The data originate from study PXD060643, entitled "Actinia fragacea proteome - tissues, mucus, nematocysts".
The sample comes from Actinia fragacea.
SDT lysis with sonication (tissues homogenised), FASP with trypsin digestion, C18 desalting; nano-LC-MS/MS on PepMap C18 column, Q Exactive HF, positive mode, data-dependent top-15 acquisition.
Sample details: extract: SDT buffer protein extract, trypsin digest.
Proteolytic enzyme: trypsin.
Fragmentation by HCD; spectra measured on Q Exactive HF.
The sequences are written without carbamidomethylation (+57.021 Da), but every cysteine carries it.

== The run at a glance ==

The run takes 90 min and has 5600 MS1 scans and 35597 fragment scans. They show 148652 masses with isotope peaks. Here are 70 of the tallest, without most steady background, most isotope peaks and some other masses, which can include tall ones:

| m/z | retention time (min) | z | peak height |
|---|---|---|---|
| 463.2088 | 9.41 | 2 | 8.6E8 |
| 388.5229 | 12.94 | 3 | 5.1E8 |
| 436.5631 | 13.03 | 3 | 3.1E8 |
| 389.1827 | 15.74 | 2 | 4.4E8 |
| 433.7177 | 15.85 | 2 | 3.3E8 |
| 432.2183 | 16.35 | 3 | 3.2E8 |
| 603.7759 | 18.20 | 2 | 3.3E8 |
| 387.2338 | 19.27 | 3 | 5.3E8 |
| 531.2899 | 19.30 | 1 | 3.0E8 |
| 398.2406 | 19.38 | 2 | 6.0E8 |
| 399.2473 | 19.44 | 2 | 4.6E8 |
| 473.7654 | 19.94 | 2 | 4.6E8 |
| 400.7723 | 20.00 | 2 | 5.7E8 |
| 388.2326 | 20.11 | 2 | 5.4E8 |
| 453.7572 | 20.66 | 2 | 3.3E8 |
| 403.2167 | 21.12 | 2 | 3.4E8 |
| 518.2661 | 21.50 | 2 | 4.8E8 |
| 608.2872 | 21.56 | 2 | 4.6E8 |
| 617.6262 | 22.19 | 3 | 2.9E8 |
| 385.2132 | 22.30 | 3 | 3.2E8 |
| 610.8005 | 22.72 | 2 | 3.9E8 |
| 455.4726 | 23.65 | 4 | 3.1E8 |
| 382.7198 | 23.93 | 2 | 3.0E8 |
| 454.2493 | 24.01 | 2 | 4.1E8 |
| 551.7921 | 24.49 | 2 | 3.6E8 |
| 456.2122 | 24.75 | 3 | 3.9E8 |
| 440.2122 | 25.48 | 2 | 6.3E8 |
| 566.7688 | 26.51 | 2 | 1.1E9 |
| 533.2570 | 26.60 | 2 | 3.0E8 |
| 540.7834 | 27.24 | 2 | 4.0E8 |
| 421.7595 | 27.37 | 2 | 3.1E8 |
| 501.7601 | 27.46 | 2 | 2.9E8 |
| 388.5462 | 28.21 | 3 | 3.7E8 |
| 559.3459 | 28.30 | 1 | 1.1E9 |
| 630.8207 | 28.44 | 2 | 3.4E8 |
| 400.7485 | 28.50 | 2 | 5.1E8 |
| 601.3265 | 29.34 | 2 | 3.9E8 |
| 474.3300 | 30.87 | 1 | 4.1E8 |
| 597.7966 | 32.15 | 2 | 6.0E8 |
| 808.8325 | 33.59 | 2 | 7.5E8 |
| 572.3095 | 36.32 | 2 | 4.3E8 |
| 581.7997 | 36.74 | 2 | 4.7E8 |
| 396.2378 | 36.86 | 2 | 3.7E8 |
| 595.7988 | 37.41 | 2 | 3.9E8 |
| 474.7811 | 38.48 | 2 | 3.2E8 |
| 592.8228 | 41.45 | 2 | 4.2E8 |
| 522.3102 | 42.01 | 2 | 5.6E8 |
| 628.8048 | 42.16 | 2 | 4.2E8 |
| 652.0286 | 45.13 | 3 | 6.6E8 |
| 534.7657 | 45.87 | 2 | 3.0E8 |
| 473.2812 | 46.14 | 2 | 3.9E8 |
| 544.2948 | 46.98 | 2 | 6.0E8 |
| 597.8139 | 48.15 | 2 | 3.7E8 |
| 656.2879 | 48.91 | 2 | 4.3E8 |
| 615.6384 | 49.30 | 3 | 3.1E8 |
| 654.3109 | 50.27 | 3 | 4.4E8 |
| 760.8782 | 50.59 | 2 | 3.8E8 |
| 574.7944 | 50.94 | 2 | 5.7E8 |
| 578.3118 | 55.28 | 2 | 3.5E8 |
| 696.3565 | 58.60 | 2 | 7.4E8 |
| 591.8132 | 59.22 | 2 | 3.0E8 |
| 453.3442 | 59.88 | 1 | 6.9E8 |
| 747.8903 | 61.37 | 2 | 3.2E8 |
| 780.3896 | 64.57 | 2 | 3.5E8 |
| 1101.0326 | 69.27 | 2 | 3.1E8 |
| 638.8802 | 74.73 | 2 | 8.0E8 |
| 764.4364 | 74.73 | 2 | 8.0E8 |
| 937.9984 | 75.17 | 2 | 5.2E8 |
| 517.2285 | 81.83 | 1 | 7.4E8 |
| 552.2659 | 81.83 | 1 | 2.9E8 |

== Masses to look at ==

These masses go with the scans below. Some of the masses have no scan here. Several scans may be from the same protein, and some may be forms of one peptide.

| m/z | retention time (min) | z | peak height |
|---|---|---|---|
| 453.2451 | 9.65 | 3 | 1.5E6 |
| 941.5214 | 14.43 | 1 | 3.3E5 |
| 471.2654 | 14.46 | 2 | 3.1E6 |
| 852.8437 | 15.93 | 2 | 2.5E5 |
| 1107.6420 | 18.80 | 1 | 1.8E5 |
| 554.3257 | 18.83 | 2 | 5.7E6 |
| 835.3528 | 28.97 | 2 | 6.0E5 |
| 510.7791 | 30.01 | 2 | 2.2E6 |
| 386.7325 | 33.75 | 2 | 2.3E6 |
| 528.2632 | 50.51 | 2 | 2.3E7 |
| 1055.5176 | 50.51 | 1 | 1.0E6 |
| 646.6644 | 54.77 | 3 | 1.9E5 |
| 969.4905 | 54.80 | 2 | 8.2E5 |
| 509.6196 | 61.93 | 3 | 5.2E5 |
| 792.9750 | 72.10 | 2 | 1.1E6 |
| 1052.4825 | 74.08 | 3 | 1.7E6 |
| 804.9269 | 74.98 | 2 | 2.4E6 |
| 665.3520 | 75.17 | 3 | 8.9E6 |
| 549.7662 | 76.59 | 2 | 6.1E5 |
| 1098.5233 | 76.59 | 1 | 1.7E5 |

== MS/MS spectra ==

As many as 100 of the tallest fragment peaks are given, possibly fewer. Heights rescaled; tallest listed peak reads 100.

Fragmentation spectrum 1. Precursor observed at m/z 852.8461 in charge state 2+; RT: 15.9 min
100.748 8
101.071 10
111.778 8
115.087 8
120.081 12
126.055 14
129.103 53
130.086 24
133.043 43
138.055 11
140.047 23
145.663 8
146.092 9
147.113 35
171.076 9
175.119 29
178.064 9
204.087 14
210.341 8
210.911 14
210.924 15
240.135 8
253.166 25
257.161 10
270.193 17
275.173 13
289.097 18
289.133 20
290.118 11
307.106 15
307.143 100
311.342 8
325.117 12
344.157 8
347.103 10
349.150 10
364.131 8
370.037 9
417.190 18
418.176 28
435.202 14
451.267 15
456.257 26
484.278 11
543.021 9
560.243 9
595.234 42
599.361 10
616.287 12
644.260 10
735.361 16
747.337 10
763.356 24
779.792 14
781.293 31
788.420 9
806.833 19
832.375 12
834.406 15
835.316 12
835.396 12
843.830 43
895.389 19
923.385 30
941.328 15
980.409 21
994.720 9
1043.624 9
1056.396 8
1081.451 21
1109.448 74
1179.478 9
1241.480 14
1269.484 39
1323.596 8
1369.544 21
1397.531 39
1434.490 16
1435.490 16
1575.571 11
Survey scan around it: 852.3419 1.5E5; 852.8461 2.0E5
Marked peaks:
- 101.071: imm(Q)
- 120.081: imm(F)
- 129.103: y1-H2O
- 130.086: y1-NH3
- 133.043: imm(C(cam))
- 147.113: y1
- 253.166: b2-NH3
- 270.193: b2
- 289.097: internal CQ
- 289.133: y2-H2O
- 290.118: y2-NH3
- 307.143: y2
- 347.103: internal GEC
- 417.190: y3-H2O
- 418.176: y3-NH3
- 435.202: y3
- 456.257: b4
- 595.234: y4
- 616.287: b5
- 735.361: a6
- 763.356: b6
- 781.293: y6
- 843.830: precursor-NH3 2+
- 895.389: a7
- 923.385: b7
- 941.328: y7
- 980.409: b8
- 1081.451: a9
- 1109.448: b9
- 1241.480: a10
- 1269.484: b10
- 1369.544: a11
- 1397.531: b11
- 1434.490: y11
- 1435.490: y11 iso1
What it could be:
1. LRGECFCGECQCK at M+1 99%
Protein: Integrin beta (LOC116306714, A0A6P8IZR4, Actinia tenebrosa)

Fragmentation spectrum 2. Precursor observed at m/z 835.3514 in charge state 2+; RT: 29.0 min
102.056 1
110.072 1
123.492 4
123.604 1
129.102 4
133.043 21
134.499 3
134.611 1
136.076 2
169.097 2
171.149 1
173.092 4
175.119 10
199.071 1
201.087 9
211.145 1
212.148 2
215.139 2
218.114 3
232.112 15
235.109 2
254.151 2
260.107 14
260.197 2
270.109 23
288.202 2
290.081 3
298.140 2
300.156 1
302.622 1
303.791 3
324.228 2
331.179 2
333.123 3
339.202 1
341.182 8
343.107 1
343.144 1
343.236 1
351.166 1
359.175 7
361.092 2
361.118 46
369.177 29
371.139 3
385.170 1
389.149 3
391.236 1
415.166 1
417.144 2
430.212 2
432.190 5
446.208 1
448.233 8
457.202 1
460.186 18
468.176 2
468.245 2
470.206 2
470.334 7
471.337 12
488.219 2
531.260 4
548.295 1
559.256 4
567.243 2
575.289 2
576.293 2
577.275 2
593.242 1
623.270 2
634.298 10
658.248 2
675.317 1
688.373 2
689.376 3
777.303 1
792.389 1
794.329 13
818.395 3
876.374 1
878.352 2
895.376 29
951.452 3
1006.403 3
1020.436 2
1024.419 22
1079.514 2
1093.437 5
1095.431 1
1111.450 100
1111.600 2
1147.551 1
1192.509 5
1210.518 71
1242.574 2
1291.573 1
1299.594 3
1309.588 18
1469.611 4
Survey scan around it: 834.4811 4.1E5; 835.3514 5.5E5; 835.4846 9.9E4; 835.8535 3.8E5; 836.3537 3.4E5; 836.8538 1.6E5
Marked peaks:
- 102.056: imm(E)
- 133.043: imm(C(cam))
- 173.092: a2
- 175.119: y1
- 201.087: b2
- 232.112: internal CV-CO
- 260.107: internal CV
- 288.202: y2
- 290.081: internal EC
- 333.123: a3
- 343.107: b3-H2O
- 359.175: internal CVV
- 361.118: b3
- 371.139: internal ECV-H2O
- 389.149: internal ECV
- 432.190: a4
- 446.208: internal CVVS
- 448.233: y3
- 460.186: b4
- 488.219: internal ECVV
- 531.260: a5
- 559.256: b5
- 577.275: y4
- 634.298: y5
- 777.303: y6-NH3
- 794.329: y6
- 876.374: b8
- 878.352: y7-NH3
- 895.376: y7
- 1006.403: y8-H2O
- 1024.419: y8
- 1093.437: b10
- 1111.450: y9
- 1192.509: y10-H2O
- 1210.518: y10
- 1291.573: y11-H2O
- 1309.588: y11
- 1469.611: y12
What it could be:
1. AECVVSETCGECIR 99%
Protein: Integrin beta (LOC116306714, A0A6P8IZR4, Actinia tenebrosa)

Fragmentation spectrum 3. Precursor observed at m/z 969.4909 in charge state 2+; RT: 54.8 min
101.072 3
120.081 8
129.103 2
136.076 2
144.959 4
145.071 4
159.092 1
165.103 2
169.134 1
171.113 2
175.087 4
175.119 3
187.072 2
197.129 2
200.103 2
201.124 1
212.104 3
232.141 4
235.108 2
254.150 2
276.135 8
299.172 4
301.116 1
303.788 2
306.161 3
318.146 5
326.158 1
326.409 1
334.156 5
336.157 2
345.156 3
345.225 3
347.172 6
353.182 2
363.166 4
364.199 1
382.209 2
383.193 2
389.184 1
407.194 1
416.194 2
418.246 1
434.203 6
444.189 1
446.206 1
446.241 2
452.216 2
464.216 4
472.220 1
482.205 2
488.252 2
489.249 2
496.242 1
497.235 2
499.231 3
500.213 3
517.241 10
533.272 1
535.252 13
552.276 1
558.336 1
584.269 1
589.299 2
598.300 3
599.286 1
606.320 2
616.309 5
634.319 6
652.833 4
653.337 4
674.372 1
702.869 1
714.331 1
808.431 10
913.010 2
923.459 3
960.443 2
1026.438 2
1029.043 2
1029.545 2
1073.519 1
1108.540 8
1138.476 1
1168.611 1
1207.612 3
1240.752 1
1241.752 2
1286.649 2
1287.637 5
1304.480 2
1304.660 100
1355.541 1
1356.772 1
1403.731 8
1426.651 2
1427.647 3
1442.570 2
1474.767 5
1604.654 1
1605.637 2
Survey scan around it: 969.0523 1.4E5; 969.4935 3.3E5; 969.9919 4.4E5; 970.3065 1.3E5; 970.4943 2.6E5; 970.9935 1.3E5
Marked peaks:
- 101.072: imm(Q)
- 120.081: imm(F)
- 136.076: imm(Y)
- 169.134: internal VP-CO
- 171.113: internal AV
- 175.119: y1
- 197.129: internal VP
- 200.103: internal QA
- 232.141: y2
- 235.108: internal SF
- 254.150: internal PVG
- 276.135: internal FQ
- 299.172: internal QAV
- 301.116: internal GQD
- 318.146: b3-H2O
- 336.157: b3
- 345.156: internal SFQ-H2O
- 345.225: y3
- 347.172: internal FQA
- 363.166: internal SFQ
- 382.209: internal PVGQ
- 434.203: internal SFQA
- 446.206: b4-H2O
- 446.241: internal FQAV
- 464.216: b4
- 497.235: internal PVGQD
- 517.241: b5-H2O
- 535.252: b5
- 558.336: y5
- 584.269: internal PVGQDS
- 616.309: b6-H2O
- 634.319: b6
- 652.833: y12 2+
- 653.337: y12 2+ iso1
- 808.431: y7
- 923.459: y8
- 1108.540: y10
- 1207.612: y11
- 1286.649: y12-H2O
- 1287.637: y12-NH3
- 1304.660: y12
- 1403.731: y13
- 1474.767: y14
What it could be:
1. TSFQAVPVGQDSYNVIGR 99%
Protein: Uncharacterized protein LOC116286319 (LOC116286319, A0A6P8H891, Actinia tenebrosa)

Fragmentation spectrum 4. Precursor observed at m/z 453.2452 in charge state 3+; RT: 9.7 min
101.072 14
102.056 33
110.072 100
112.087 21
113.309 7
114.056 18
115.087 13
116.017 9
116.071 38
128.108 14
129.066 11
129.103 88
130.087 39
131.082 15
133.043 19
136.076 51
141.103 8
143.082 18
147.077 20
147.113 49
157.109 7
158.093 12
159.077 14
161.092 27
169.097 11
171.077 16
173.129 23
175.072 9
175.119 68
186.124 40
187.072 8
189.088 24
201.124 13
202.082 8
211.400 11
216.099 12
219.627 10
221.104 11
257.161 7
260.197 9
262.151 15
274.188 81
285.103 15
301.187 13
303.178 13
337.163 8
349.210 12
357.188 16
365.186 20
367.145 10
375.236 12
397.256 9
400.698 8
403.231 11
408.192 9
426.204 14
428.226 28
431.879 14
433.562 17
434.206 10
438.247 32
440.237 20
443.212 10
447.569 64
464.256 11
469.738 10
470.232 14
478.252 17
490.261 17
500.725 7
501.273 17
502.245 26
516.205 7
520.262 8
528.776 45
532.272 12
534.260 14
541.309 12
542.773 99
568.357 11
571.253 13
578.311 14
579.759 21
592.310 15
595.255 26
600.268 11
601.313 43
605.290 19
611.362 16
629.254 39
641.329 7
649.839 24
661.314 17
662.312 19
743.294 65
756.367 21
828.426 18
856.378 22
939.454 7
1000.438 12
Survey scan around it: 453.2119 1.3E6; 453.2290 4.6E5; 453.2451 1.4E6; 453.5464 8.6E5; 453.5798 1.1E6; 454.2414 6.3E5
Marked peaks:
- 102.056: imm(E)
- 112.087: imm(R-NH3)
- 157.109: y1-H2O
- 158.093: y1-NH3
- 175.119: y1
- 257.161: y2-NH3
- 262.151: b5-H2O 2+
- 274.188: y2
- 349.210: b6 2+
- 357.188: b3
- 400.698: y6-NH3 2+
- 403.231: y3
- 428.226: b4
- 447.569: precursor-NH3 3+
- 469.738: b8-NH3 2+
- 478.252: b8 2+
- 501.273: y8 2+
- 532.272: y4
- 534.260: b9-NH3 2+
- 541.309: b5
- 542.773: b9 2+
- 592.310: b10 2+
- 601.313: y10 2+
- 661.314: y5
What it could be:
1. RAEALREEEVR 99%
Protein: SPARC-like (LOC116297971, A0A6P8IBH4, Actinia tenebrosa)

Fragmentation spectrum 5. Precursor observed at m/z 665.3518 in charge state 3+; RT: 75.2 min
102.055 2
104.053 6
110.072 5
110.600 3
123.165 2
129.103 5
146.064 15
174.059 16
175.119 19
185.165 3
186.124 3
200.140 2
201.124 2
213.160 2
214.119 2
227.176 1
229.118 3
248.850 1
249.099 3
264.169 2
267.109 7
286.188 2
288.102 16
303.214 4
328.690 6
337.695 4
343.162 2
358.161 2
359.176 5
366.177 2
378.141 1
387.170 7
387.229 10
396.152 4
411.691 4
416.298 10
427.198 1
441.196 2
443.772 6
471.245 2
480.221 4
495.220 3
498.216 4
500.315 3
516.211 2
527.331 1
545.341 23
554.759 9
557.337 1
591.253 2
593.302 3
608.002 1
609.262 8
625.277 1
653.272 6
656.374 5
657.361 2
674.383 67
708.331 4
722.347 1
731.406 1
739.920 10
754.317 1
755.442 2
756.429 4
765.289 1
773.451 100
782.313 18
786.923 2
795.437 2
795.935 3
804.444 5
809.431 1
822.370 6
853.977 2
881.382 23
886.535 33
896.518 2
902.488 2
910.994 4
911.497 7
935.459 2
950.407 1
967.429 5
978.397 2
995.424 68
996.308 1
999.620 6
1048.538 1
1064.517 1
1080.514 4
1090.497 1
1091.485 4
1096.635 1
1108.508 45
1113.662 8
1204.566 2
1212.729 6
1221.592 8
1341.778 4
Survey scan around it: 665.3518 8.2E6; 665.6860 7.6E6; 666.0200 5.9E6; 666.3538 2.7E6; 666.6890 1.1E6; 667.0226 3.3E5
Marked peaks:
- 102.055: imm(E)
- 104.053: imm(M)
- 110.072: imm(H)
- 146.064: a1
- 174.059: b1
- 175.119: y1
- 185.165: internal LV-CO
- 186.124: internal NV-CO
- 200.140: y3-NH3 2+
- 201.124: internal VE-CO
- 213.160: internal LV
- 214.119: internal NV
- 227.176: internal LL
- 229.118: internal VE
- 249.099: internal EH-H2O
- 264.169: y4-H2O 2+
- 267.109: internal EH
- 286.188: y2-NH3
- 288.102: b2
- 303.214: y2
- 328.690: y5-H2O 2+
- 337.695: y5 2+
- 343.162: internal NVE
- 358.161: internal VEE
- 359.176: a3
- 366.177: internal VEH
- 378.141: internal EHE-H2O
- 387.170: b3
- 387.229: y6 2+
- 396.152: internal EHE
- 416.298: y3
- 441.196: b7 2+
- 443.772: y7 2+
- 471.245: internal LVEE
- 480.221: internal NVEH
- 495.220: internal VEHE
- 498.216: b8 2+
- 500.315: y8 2+
- 516.211: b4
- 527.331: y4-H2O
- 545.341: y4
- 554.759: b9 2+
- 557.337: y9 2+
- 625.277: a5
- 653.272: b5
- 656.374: y5-H2O
- 657.361: y5-NH3
- 674.383: y5
- 731.406: y12-NH3 2+
- 739.920: y12 2+
- 754.317: a6
- 755.442: y6-H2O
- 756.429: y6-NH3
- 765.289: b6-NH3
- 773.451: y6
- 782.313: b6
- 795.437: y13-H2O 2+
- 795.935: y13-NH3 2+
- 804.444: y13 2+
- 853.977: y14 2+
- 881.382: b7
- 886.535: y7
- 902.488: y15-NH3 2+
- 910.994: y15 2+
- 911.497: y15 2+ iso1
- 967.429: a8
- 978.397: b8-NH3
- 995.424: b8
- 999.620: y8
- 1080.514: a9
- 1090.497: b9-H2O
- 1091.485: b9-NH3
- 1096.635: y9-NH3
- 1108.508: b9
- 1113.662: y9
- 1204.566: b10-NH3
- 1212.729: y10
- 1221.592: b10
- 1341.778: y11
What it could be:
1. (ac)-MNVEHEVNLLVEELKR 99%
Protein: Costars family protein v1g158749-like (LOC116299369, A0A6P8I5P4, Actinia tenebrosa)

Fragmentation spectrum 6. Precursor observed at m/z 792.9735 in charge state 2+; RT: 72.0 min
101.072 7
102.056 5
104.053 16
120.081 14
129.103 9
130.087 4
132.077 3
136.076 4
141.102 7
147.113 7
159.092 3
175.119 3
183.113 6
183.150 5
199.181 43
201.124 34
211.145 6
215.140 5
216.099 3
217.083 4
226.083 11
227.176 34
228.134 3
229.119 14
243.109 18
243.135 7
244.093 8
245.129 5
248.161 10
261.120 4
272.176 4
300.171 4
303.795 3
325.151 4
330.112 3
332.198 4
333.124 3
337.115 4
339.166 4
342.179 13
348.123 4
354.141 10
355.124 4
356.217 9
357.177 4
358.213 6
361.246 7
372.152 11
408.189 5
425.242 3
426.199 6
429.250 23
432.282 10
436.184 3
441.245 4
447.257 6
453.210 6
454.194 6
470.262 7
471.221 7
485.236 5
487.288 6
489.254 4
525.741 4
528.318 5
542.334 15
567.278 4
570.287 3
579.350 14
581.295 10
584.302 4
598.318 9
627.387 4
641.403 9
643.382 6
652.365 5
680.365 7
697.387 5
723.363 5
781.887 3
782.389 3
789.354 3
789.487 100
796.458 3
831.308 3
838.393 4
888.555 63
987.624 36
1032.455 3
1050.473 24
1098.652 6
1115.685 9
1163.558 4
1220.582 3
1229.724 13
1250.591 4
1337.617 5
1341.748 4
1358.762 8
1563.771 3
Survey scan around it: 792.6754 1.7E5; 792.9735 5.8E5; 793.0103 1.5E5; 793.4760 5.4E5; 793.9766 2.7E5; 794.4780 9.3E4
Marked peaks:
- 101.072: imm(Q)
- 102.056: imm(E)
- 120.081: imm(F)
- 129.103: y1-H2O
- 130.087: y1-NH3
- 147.113: y1
- 183.150: internal PI-CO
- 199.181: a2
- 211.145: internal PI
- 215.140: internal IT
- 216.099: internal EN-CO
- 226.083: internal EN-H2O
- 227.176: b2
- 228.134: internal QV
- 243.109: internal NQ
- 243.135: internal LE
- 244.093: internal EN
- 248.161: y2
- 332.198: internal IFA
- 339.166: internal LEN-H2O
- 342.179: internal NQV
- 354.141: internal ENQ-H2O
- 356.217: b3
- 357.177: internal LEN
- 358.213: internal PIF
- 361.246: y3
- 372.152: internal ENQ
- 429.250: internal PIFA
- 432.282: y4
- 441.245: internal NQVV
- 470.262: b4
- 471.221: internal ENQV
- 485.236: internal LENQ
- 542.334: internal PIFAI
- 579.350: y5
- 581.295: b5-NH3
- 598.318: b5
- 643.382: internal PIFAIT
- 680.365: b6-NH3
- 697.387: b6
- 789.487: y7
- 796.458: b7
- 888.555: y8
- 987.624: y9
- 1098.652: y10-NH3
- 1115.685: y10
- 1229.724: y11
- 1341.748: y12-NH3
- 1358.762: y12
What it could be:
1. LLENQVVPIFAITK 99%
Protein: Integrin beta (LOC116306714, A0A6P8IZR4, Actinia tenebrosa)

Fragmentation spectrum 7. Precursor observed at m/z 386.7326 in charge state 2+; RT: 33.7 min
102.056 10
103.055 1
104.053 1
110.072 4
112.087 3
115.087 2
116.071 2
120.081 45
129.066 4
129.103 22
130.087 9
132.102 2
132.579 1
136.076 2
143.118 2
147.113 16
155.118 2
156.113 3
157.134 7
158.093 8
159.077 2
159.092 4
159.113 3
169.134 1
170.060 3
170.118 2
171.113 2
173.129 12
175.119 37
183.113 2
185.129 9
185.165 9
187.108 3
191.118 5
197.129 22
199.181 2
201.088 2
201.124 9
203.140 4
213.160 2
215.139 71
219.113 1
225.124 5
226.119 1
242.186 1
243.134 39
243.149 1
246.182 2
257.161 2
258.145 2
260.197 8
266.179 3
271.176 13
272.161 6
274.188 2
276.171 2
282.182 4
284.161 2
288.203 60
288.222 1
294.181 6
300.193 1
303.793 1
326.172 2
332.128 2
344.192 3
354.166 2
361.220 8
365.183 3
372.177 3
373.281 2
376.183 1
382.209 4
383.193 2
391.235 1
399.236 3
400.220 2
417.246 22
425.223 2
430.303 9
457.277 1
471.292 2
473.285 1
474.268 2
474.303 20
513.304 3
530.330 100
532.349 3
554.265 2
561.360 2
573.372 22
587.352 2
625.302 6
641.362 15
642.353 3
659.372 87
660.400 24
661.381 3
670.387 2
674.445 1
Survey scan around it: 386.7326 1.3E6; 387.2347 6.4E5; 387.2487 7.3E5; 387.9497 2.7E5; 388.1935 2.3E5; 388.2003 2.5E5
Marked peaks: -
What it could be: unidentified

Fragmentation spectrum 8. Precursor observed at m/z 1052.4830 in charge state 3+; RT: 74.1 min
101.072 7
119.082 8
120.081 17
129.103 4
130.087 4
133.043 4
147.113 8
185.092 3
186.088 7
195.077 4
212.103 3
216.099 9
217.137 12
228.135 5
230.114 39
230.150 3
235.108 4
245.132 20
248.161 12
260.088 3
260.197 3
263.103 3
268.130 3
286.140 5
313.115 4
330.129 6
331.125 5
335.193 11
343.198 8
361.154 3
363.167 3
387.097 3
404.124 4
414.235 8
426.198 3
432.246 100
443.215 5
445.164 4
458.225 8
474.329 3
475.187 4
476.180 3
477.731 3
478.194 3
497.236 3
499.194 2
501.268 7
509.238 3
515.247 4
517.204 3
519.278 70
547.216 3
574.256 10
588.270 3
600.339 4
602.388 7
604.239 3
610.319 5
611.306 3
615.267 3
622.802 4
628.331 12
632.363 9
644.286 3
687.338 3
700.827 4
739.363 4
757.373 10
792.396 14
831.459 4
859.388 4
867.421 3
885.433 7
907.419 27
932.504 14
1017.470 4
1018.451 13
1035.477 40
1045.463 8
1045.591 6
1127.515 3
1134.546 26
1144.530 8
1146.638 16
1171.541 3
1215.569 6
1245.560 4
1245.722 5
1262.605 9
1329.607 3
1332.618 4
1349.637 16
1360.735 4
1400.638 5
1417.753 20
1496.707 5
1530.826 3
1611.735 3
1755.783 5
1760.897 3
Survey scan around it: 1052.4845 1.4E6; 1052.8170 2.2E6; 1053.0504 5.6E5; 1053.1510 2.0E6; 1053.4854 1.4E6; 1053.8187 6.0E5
Marked peaks:
- 101.072: imm(Q)
- 120.081: imm(F)
- 129.103: y1-H2O
- 130.087: y1-NH3
- 133.043: imm(C(cam))
- 147.113: y1
- 185.092: internal SP
- 186.088: internal AN
- 212.103: b2-H2O
- 216.099: internal SQ
- 228.135: internal QV
- 230.114: b2
- 230.150: y2-H2O
- 235.108: internal FS
- 248.161: y2
- 260.088: internal GSD
- 263.103: internal DF
- 286.140: internal LDG
- 331.125: internal AGSD
- 335.193: y3
- 343.198: b3
- 361.154: internal CIS
- 363.167: internal FSQ
- 404.124: internal QDC
- 414.235: y4-H2O
- 432.246: y4
- 458.225: b4
- 476.180: internal DCIS
- 478.194: internal DFSQ
- 497.236: b5-H2O
- 501.268: y5-H2O
- 509.238: y9-H2O 2+
- 515.247: b5
- 517.204: internal EQCV
- 519.278: y5
- 600.339: a6
- 610.319: b6-H2O
- 611.306: b6-NH3
- 622.802: y11-H2O 2+
- 628.331: b6
- 632.363: y6
- 739.363: b7-H2O
- 757.373: b7
- 792.396: y7
- 867.421: b8-H2O
- 885.433: b8
- 907.419: y8
- 1017.470: y9-H2O
- 1018.451: y9-NH3
- 1035.477: y9
- 1045.463: b9
- 1127.515: b10-NH3
- 1134.546: y10
- 1144.530: b10
- 1215.569: b11
- 1262.605: y11
- 1329.607: b12
- 1332.618: y12-NH3
- 1349.637: y12
- 1400.638: b13
- 1496.707: y13
- 1611.735: y14
- 1755.783: y16
What it could be:
1. TQLDGLEQCVANAGSDFSQVQDCISPSTK 99%
Protein: Uncharacterized protein LOC116287481 (LOC116287481, A0A6P8H335, Actinia tenebrosa)

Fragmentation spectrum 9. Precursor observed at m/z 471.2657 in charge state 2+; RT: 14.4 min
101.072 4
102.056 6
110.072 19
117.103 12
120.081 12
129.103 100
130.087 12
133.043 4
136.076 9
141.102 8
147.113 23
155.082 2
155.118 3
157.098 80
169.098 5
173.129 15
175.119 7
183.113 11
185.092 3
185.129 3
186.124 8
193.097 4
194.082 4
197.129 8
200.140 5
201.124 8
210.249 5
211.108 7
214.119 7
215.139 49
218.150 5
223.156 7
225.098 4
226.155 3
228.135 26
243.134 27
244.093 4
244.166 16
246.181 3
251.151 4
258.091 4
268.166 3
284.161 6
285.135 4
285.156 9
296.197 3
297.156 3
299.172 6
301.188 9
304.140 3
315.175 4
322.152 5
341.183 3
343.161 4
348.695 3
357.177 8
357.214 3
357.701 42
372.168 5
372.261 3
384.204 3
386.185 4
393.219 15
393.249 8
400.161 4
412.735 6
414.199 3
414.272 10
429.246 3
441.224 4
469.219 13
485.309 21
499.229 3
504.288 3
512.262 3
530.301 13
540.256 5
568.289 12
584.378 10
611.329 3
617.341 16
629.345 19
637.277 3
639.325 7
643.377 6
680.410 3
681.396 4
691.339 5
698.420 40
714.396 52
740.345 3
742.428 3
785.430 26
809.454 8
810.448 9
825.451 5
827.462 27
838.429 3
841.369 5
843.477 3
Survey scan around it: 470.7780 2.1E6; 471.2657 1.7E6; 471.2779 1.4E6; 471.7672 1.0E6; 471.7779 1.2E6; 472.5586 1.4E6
Marked peaks:
- 110.072: imm(H)
- 120.081: imm(F)
- 129.103: a2
- 130.087: y1-NH3
- 141.102: internal AP-CO
- 147.113: y1
- 157.098: b2
- 169.098: internal AP
- 185.092: internal PS
- 200.140: a3
- 225.098: internal SH
- 228.135: b3
- 246.181: y2
- 268.166: internal VAP
- 285.135: internal HF
- 304.140: internal PSH-H2O
- 322.152: internal PSH
- 348.695: y6-H2O 2+
- 357.701: y6 2+
- 372.168: internal SHF
- 384.204: internal HFV
- 393.219: y7 2+
- 393.249: y3
- 469.219: internal PSHF
- 568.289: internal PSHFV
- 617.341: y5
- 714.396: y6
- 785.430: y7
What it could be:
1. GVAPSHFVK 99%
Protein: 40S ribosomal protein S19-like (LOC116295567, A0A6P8HV75, Actinia tenebrosa)

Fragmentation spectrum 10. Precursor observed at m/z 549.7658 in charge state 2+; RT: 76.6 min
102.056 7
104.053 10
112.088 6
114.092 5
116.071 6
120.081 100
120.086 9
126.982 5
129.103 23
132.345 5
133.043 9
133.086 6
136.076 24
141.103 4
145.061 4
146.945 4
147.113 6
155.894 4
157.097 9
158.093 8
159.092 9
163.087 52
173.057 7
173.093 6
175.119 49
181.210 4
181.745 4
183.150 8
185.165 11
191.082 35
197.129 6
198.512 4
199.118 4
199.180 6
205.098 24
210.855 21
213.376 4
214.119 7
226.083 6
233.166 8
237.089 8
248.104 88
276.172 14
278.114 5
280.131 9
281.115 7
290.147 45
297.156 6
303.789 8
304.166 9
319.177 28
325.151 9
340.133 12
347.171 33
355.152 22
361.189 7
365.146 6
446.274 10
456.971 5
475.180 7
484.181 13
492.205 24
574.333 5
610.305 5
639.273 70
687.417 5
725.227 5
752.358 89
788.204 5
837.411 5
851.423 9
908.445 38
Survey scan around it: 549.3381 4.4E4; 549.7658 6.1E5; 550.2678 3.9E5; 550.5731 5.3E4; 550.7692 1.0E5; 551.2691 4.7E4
Marked peaks:
- 112.088: imm(R-NH3)
- 120.081: imm(F)
- 129.103: internal GV-CO
- 157.097: internal GV
- 158.093: y1-NH3
- 163.087: a1
- 175.119: y1
- 191.082: b1
- 248.104: b2
- 290.147: y2
- 319.177: a3
- 347.171: b3
- 475.180: y4-NH3
- 492.205: y4
- 639.273: y5
- 752.358: y6
- 851.423: y7
- 908.445: y8
What it could be:
1. (carb)-FGVLFSDDR 90%
Protein: Costars family protein v1g158749-like (LOC116299369, A0A6P8I5P4, Actinia tenebrosa)

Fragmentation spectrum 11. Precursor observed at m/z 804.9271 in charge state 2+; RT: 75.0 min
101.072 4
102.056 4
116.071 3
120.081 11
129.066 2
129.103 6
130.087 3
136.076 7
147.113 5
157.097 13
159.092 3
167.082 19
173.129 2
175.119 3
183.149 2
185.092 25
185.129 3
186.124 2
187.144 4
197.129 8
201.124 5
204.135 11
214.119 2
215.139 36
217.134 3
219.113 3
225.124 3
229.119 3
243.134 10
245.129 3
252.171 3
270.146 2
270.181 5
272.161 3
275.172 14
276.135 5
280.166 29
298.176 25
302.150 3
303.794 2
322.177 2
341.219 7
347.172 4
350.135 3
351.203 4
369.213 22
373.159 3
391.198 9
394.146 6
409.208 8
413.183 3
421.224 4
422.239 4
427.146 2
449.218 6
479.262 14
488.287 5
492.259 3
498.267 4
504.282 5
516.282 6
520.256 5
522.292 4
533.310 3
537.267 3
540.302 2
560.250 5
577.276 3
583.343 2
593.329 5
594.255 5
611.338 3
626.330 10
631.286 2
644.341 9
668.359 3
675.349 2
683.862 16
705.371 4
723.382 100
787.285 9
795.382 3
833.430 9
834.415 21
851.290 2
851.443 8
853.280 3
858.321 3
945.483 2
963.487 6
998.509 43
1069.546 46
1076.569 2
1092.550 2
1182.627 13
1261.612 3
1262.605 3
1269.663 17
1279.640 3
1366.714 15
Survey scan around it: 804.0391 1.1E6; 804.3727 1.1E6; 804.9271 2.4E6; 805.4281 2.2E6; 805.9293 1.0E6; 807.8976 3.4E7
Marked peaks: -
What it could be: unassigned

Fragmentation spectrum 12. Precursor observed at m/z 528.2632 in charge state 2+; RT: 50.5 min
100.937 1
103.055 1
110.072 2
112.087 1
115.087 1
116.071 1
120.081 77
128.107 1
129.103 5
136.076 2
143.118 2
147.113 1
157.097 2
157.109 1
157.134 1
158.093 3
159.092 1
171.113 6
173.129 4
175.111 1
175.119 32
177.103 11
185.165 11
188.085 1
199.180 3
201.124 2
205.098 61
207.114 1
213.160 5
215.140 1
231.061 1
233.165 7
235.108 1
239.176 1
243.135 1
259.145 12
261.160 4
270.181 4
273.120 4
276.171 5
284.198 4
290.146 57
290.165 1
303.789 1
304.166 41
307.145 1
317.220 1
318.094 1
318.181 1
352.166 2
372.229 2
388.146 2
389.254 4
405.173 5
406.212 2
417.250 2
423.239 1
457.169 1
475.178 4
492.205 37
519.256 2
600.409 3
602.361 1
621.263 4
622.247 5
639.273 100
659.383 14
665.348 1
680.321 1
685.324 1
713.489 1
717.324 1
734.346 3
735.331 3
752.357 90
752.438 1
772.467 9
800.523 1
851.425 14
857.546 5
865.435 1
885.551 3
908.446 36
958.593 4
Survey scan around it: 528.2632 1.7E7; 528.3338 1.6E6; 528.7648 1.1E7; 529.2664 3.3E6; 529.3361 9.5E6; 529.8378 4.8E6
Relative to scan 10, the neutral mass is about 43.01 Da lighter. Recurring here: that scan's y1, y2, y4, y5, y6, y7 and y8. Shifted by that mass: scan 10's b2 to 205.098, b3 to 304.166.
Marked peaks:
- 112.087: imm(R-NH3)
- 120.081: imm(F)
- 129.103: internal GV-CO
- 157.097: internal GV
- 157.109: y1-H2O
- 158.093: y1-NH3
- 175.119: y1
- 177.103: a2
- 185.165: internal VL-CO
- 205.098: b2
- 207.114: internal FS-CO
- 213.160: internal VL
- 231.061: internal DD
- 233.165: internal LF-CO
- 235.108: internal FS
- 261.160: internal LF
- 270.181: internal GVL
- 273.120: y2-NH3
- 276.171: a3
- 290.146: y2
- 304.166: b3
- 318.094: internal SDD
- 388.146: y3-NH3
- 389.254: a4
- 405.173: y3
- 417.250: b4
- 475.178: y4-NH3
- 492.205: y4
- 519.256: precursor-H2O 2+
- 621.263: y5-H2O
- 622.247: y5-NH3
- 639.273: y5
- 734.346: y6-H2O
- 735.331: y6-NH3
- 752.357: y6
- 851.425: y7
- 908.446: y8
What it could be:
1. FGVLFSDDR 99%
Protein: Costars family protein v1g158749-like (LOC116299369, A0A6P8I5P4, Actinia tenebrosa)

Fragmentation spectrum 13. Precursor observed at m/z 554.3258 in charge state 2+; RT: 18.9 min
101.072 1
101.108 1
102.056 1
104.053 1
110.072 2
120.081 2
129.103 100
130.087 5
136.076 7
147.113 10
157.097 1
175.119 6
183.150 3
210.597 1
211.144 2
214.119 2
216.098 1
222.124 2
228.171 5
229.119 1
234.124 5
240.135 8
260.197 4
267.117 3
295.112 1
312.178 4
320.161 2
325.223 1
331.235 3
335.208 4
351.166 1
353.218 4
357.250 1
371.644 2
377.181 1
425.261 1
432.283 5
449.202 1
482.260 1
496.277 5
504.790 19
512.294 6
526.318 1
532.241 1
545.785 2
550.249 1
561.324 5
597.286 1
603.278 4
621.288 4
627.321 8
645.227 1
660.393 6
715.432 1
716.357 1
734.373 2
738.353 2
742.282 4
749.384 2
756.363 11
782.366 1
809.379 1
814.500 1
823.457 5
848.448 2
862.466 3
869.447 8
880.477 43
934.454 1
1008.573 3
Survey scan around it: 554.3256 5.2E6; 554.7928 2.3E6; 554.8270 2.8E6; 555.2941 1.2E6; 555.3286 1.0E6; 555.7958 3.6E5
Marked peaks:
- 101.108: imm(K)
- 102.056: imm(E)
- 129.103: y1-H2O
- 130.087: y1-NH3
- 136.076: imm(Y)
- 147.113: y1
- 211.144: b2-NH3
- 228.171: b2
- 260.197: y2
- 320.161: internal GYV
- 331.235: y3
- 432.283: y4
- 449.202: internal GYVE
- 496.277: y9-NH3 2+
- 504.790: y9 2+
- 561.324: y5
- 660.393: y6
- 823.457: y7
- 848.448: b8
- 862.466: y8-H2O
- 880.477: y8
- 1008.573: y9
What it could be:
1. VKGYVETALK 99%
Protein: Tetraspanin (LOC116302478, A0A6P8IM04, Actinia tenebrosa)

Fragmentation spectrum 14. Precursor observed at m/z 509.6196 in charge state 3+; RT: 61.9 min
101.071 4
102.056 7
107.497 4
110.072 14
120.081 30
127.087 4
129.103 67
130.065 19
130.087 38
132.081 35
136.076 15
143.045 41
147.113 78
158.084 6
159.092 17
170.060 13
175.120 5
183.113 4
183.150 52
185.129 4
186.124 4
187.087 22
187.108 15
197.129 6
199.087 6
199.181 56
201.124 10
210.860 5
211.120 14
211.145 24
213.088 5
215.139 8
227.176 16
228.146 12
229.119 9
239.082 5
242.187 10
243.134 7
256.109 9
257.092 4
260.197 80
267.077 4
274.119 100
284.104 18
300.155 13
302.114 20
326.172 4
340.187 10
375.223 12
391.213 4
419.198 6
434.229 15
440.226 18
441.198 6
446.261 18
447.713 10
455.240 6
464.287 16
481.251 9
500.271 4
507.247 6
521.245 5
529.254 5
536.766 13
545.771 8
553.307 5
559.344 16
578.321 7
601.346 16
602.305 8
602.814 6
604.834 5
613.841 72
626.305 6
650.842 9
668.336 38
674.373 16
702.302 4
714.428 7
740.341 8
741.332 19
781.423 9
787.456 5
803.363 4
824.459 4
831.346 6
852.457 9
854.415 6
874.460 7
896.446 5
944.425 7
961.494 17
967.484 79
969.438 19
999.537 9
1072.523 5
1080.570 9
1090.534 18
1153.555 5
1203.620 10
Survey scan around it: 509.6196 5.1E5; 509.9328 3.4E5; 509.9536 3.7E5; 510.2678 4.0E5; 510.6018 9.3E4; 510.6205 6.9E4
Marked peaks:
- 102.056: imm(E)
- 110.072: imm(H)
- 120.081: imm(F)
- 129.103: y1-H2O
- 130.087: y1-NH3
- 147.113: y1
- 199.181: a2
- 227.176: b2
- 242.187: y2-H2O
- 260.197: y2
- 340.187: internal PLE
- 434.229: y11 3+
- 455.240: internal IHGF
- 464.287: y4
- 481.251: y8 2+
- 536.766: y9-H2O 2+
- 545.771: y9 2+
- 601.346: y5
- 650.842: y11 2+
- 714.428: y6
- 874.460: y7
- 961.494: y8
- 1072.523: y9-H2O
- 1090.534: y9
- 1203.620: y10
What it could be:
1. LLPLESCIHGFLK 99%
Protein: SPARC-like (LOC116297971, A0A6P8IBH4, Actinia tenebrosa)
Probable co-eluting peptide: DWARPDLDLADLK (3+, m/z 509.93): b2 302.114, y3 375.223, y4 446.261, b4 529.254, y5 559.344, b5 626.305, y6 674.373, b6 741.332, y7 787.456, b7 854.415, b8 969.438, y9 999.537

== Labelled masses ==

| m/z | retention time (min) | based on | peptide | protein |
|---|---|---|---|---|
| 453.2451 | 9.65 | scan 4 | RAEALREEEVR | SPARC-like (A0A6P8IBH4) |
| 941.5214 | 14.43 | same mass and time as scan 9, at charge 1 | GVAPSHFVK | 40S ribosomal protein S19-like (A0A6P8HV75) |
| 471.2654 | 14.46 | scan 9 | GVAPSHFVK | 40S ribosomal protein S19-like (A0A6P8HV75) |
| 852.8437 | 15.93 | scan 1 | LRGECFCGECQCK at M+1 | Integrin beta (A0A6P8IZR4) |
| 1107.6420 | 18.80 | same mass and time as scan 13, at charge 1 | VKGYVETALK | Tetraspanin (A0A6P8IM04) |
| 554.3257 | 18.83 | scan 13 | VKGYVETALK | Tetraspanin (A0A6P8IM04) |
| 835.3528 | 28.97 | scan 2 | AECVVSETCGECIR | Integrin beta (A0A6P8IZR4) |
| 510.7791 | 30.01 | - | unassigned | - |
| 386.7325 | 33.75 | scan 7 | unassigned | - |
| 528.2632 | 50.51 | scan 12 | FGVLFSDDR | Costars family protein v1g158749-like (A0A6P8I5P4) |
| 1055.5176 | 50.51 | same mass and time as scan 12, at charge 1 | FGVLFSDDR | Costars family protein v1g158749-like (A0A6P8I5P4) |
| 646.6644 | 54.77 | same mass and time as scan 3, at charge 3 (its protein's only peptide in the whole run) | TSFQAVPVGQDSYNVIGR | Uncharacterized protein LOC116286319 (A0A6P8H891) (rests on one peptide) |
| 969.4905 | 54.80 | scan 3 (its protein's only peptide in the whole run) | TSFQAVPVGQDSYNVIGR | Uncharacterized protein LOC116286319 (A0A6P8H891) (rests on one peptide) |
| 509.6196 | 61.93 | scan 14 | LLPLESCIHGFLK | SPARC-like (A0A6P8IBH4) |
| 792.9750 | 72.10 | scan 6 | LLENQVVPIFAITK | Integrin beta (A0A6P8IZR4) |
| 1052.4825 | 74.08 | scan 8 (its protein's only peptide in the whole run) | TQLDGLEQCVANAGSDFSQVQDCISPSTK | Uncharacterized protein LOC116287481 (A0A6P8H335) (rests on one peptide) |
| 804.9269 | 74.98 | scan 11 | unassigned | - |
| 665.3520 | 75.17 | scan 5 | (ac)-MNVEHEVNLLVEELKR | Costars family protein v1g158749-like (A0A6P8I5P4) |
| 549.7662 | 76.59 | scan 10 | (carb)-FGVLFSDDR | Costars family protein v1g158749-like (A0A6P8I5P4) |
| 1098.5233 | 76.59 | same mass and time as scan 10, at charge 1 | (carb)-FGVLFSDDR | Costars family protein v1g158749-like (A0A6P8I5P4) |

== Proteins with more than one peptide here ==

- Scans 1, 2 and 6: 3 peptides of Integrin beta (LOC116306714, A0A6P8IZR4, Actinia tenebrosa). These scans cover residues 21-34, 312-325 and 511-523 of its 775 residues.
- Scans 4 and 14: 2 peptides of SPARC-like (LOC116297971, A0A6P8IBH4, Actinia tenebrosa). These scans cover residues 140-150 and 180-192 of its 225 residues.
- Scans 5, 10 and 12: 2 peptides of Costars family protein v1g158749-like (LOC116299369, A0A6P8I5P4, Actinia tenebrosa). These scans cover residues 1-16 and 30-38 of its 82 residues.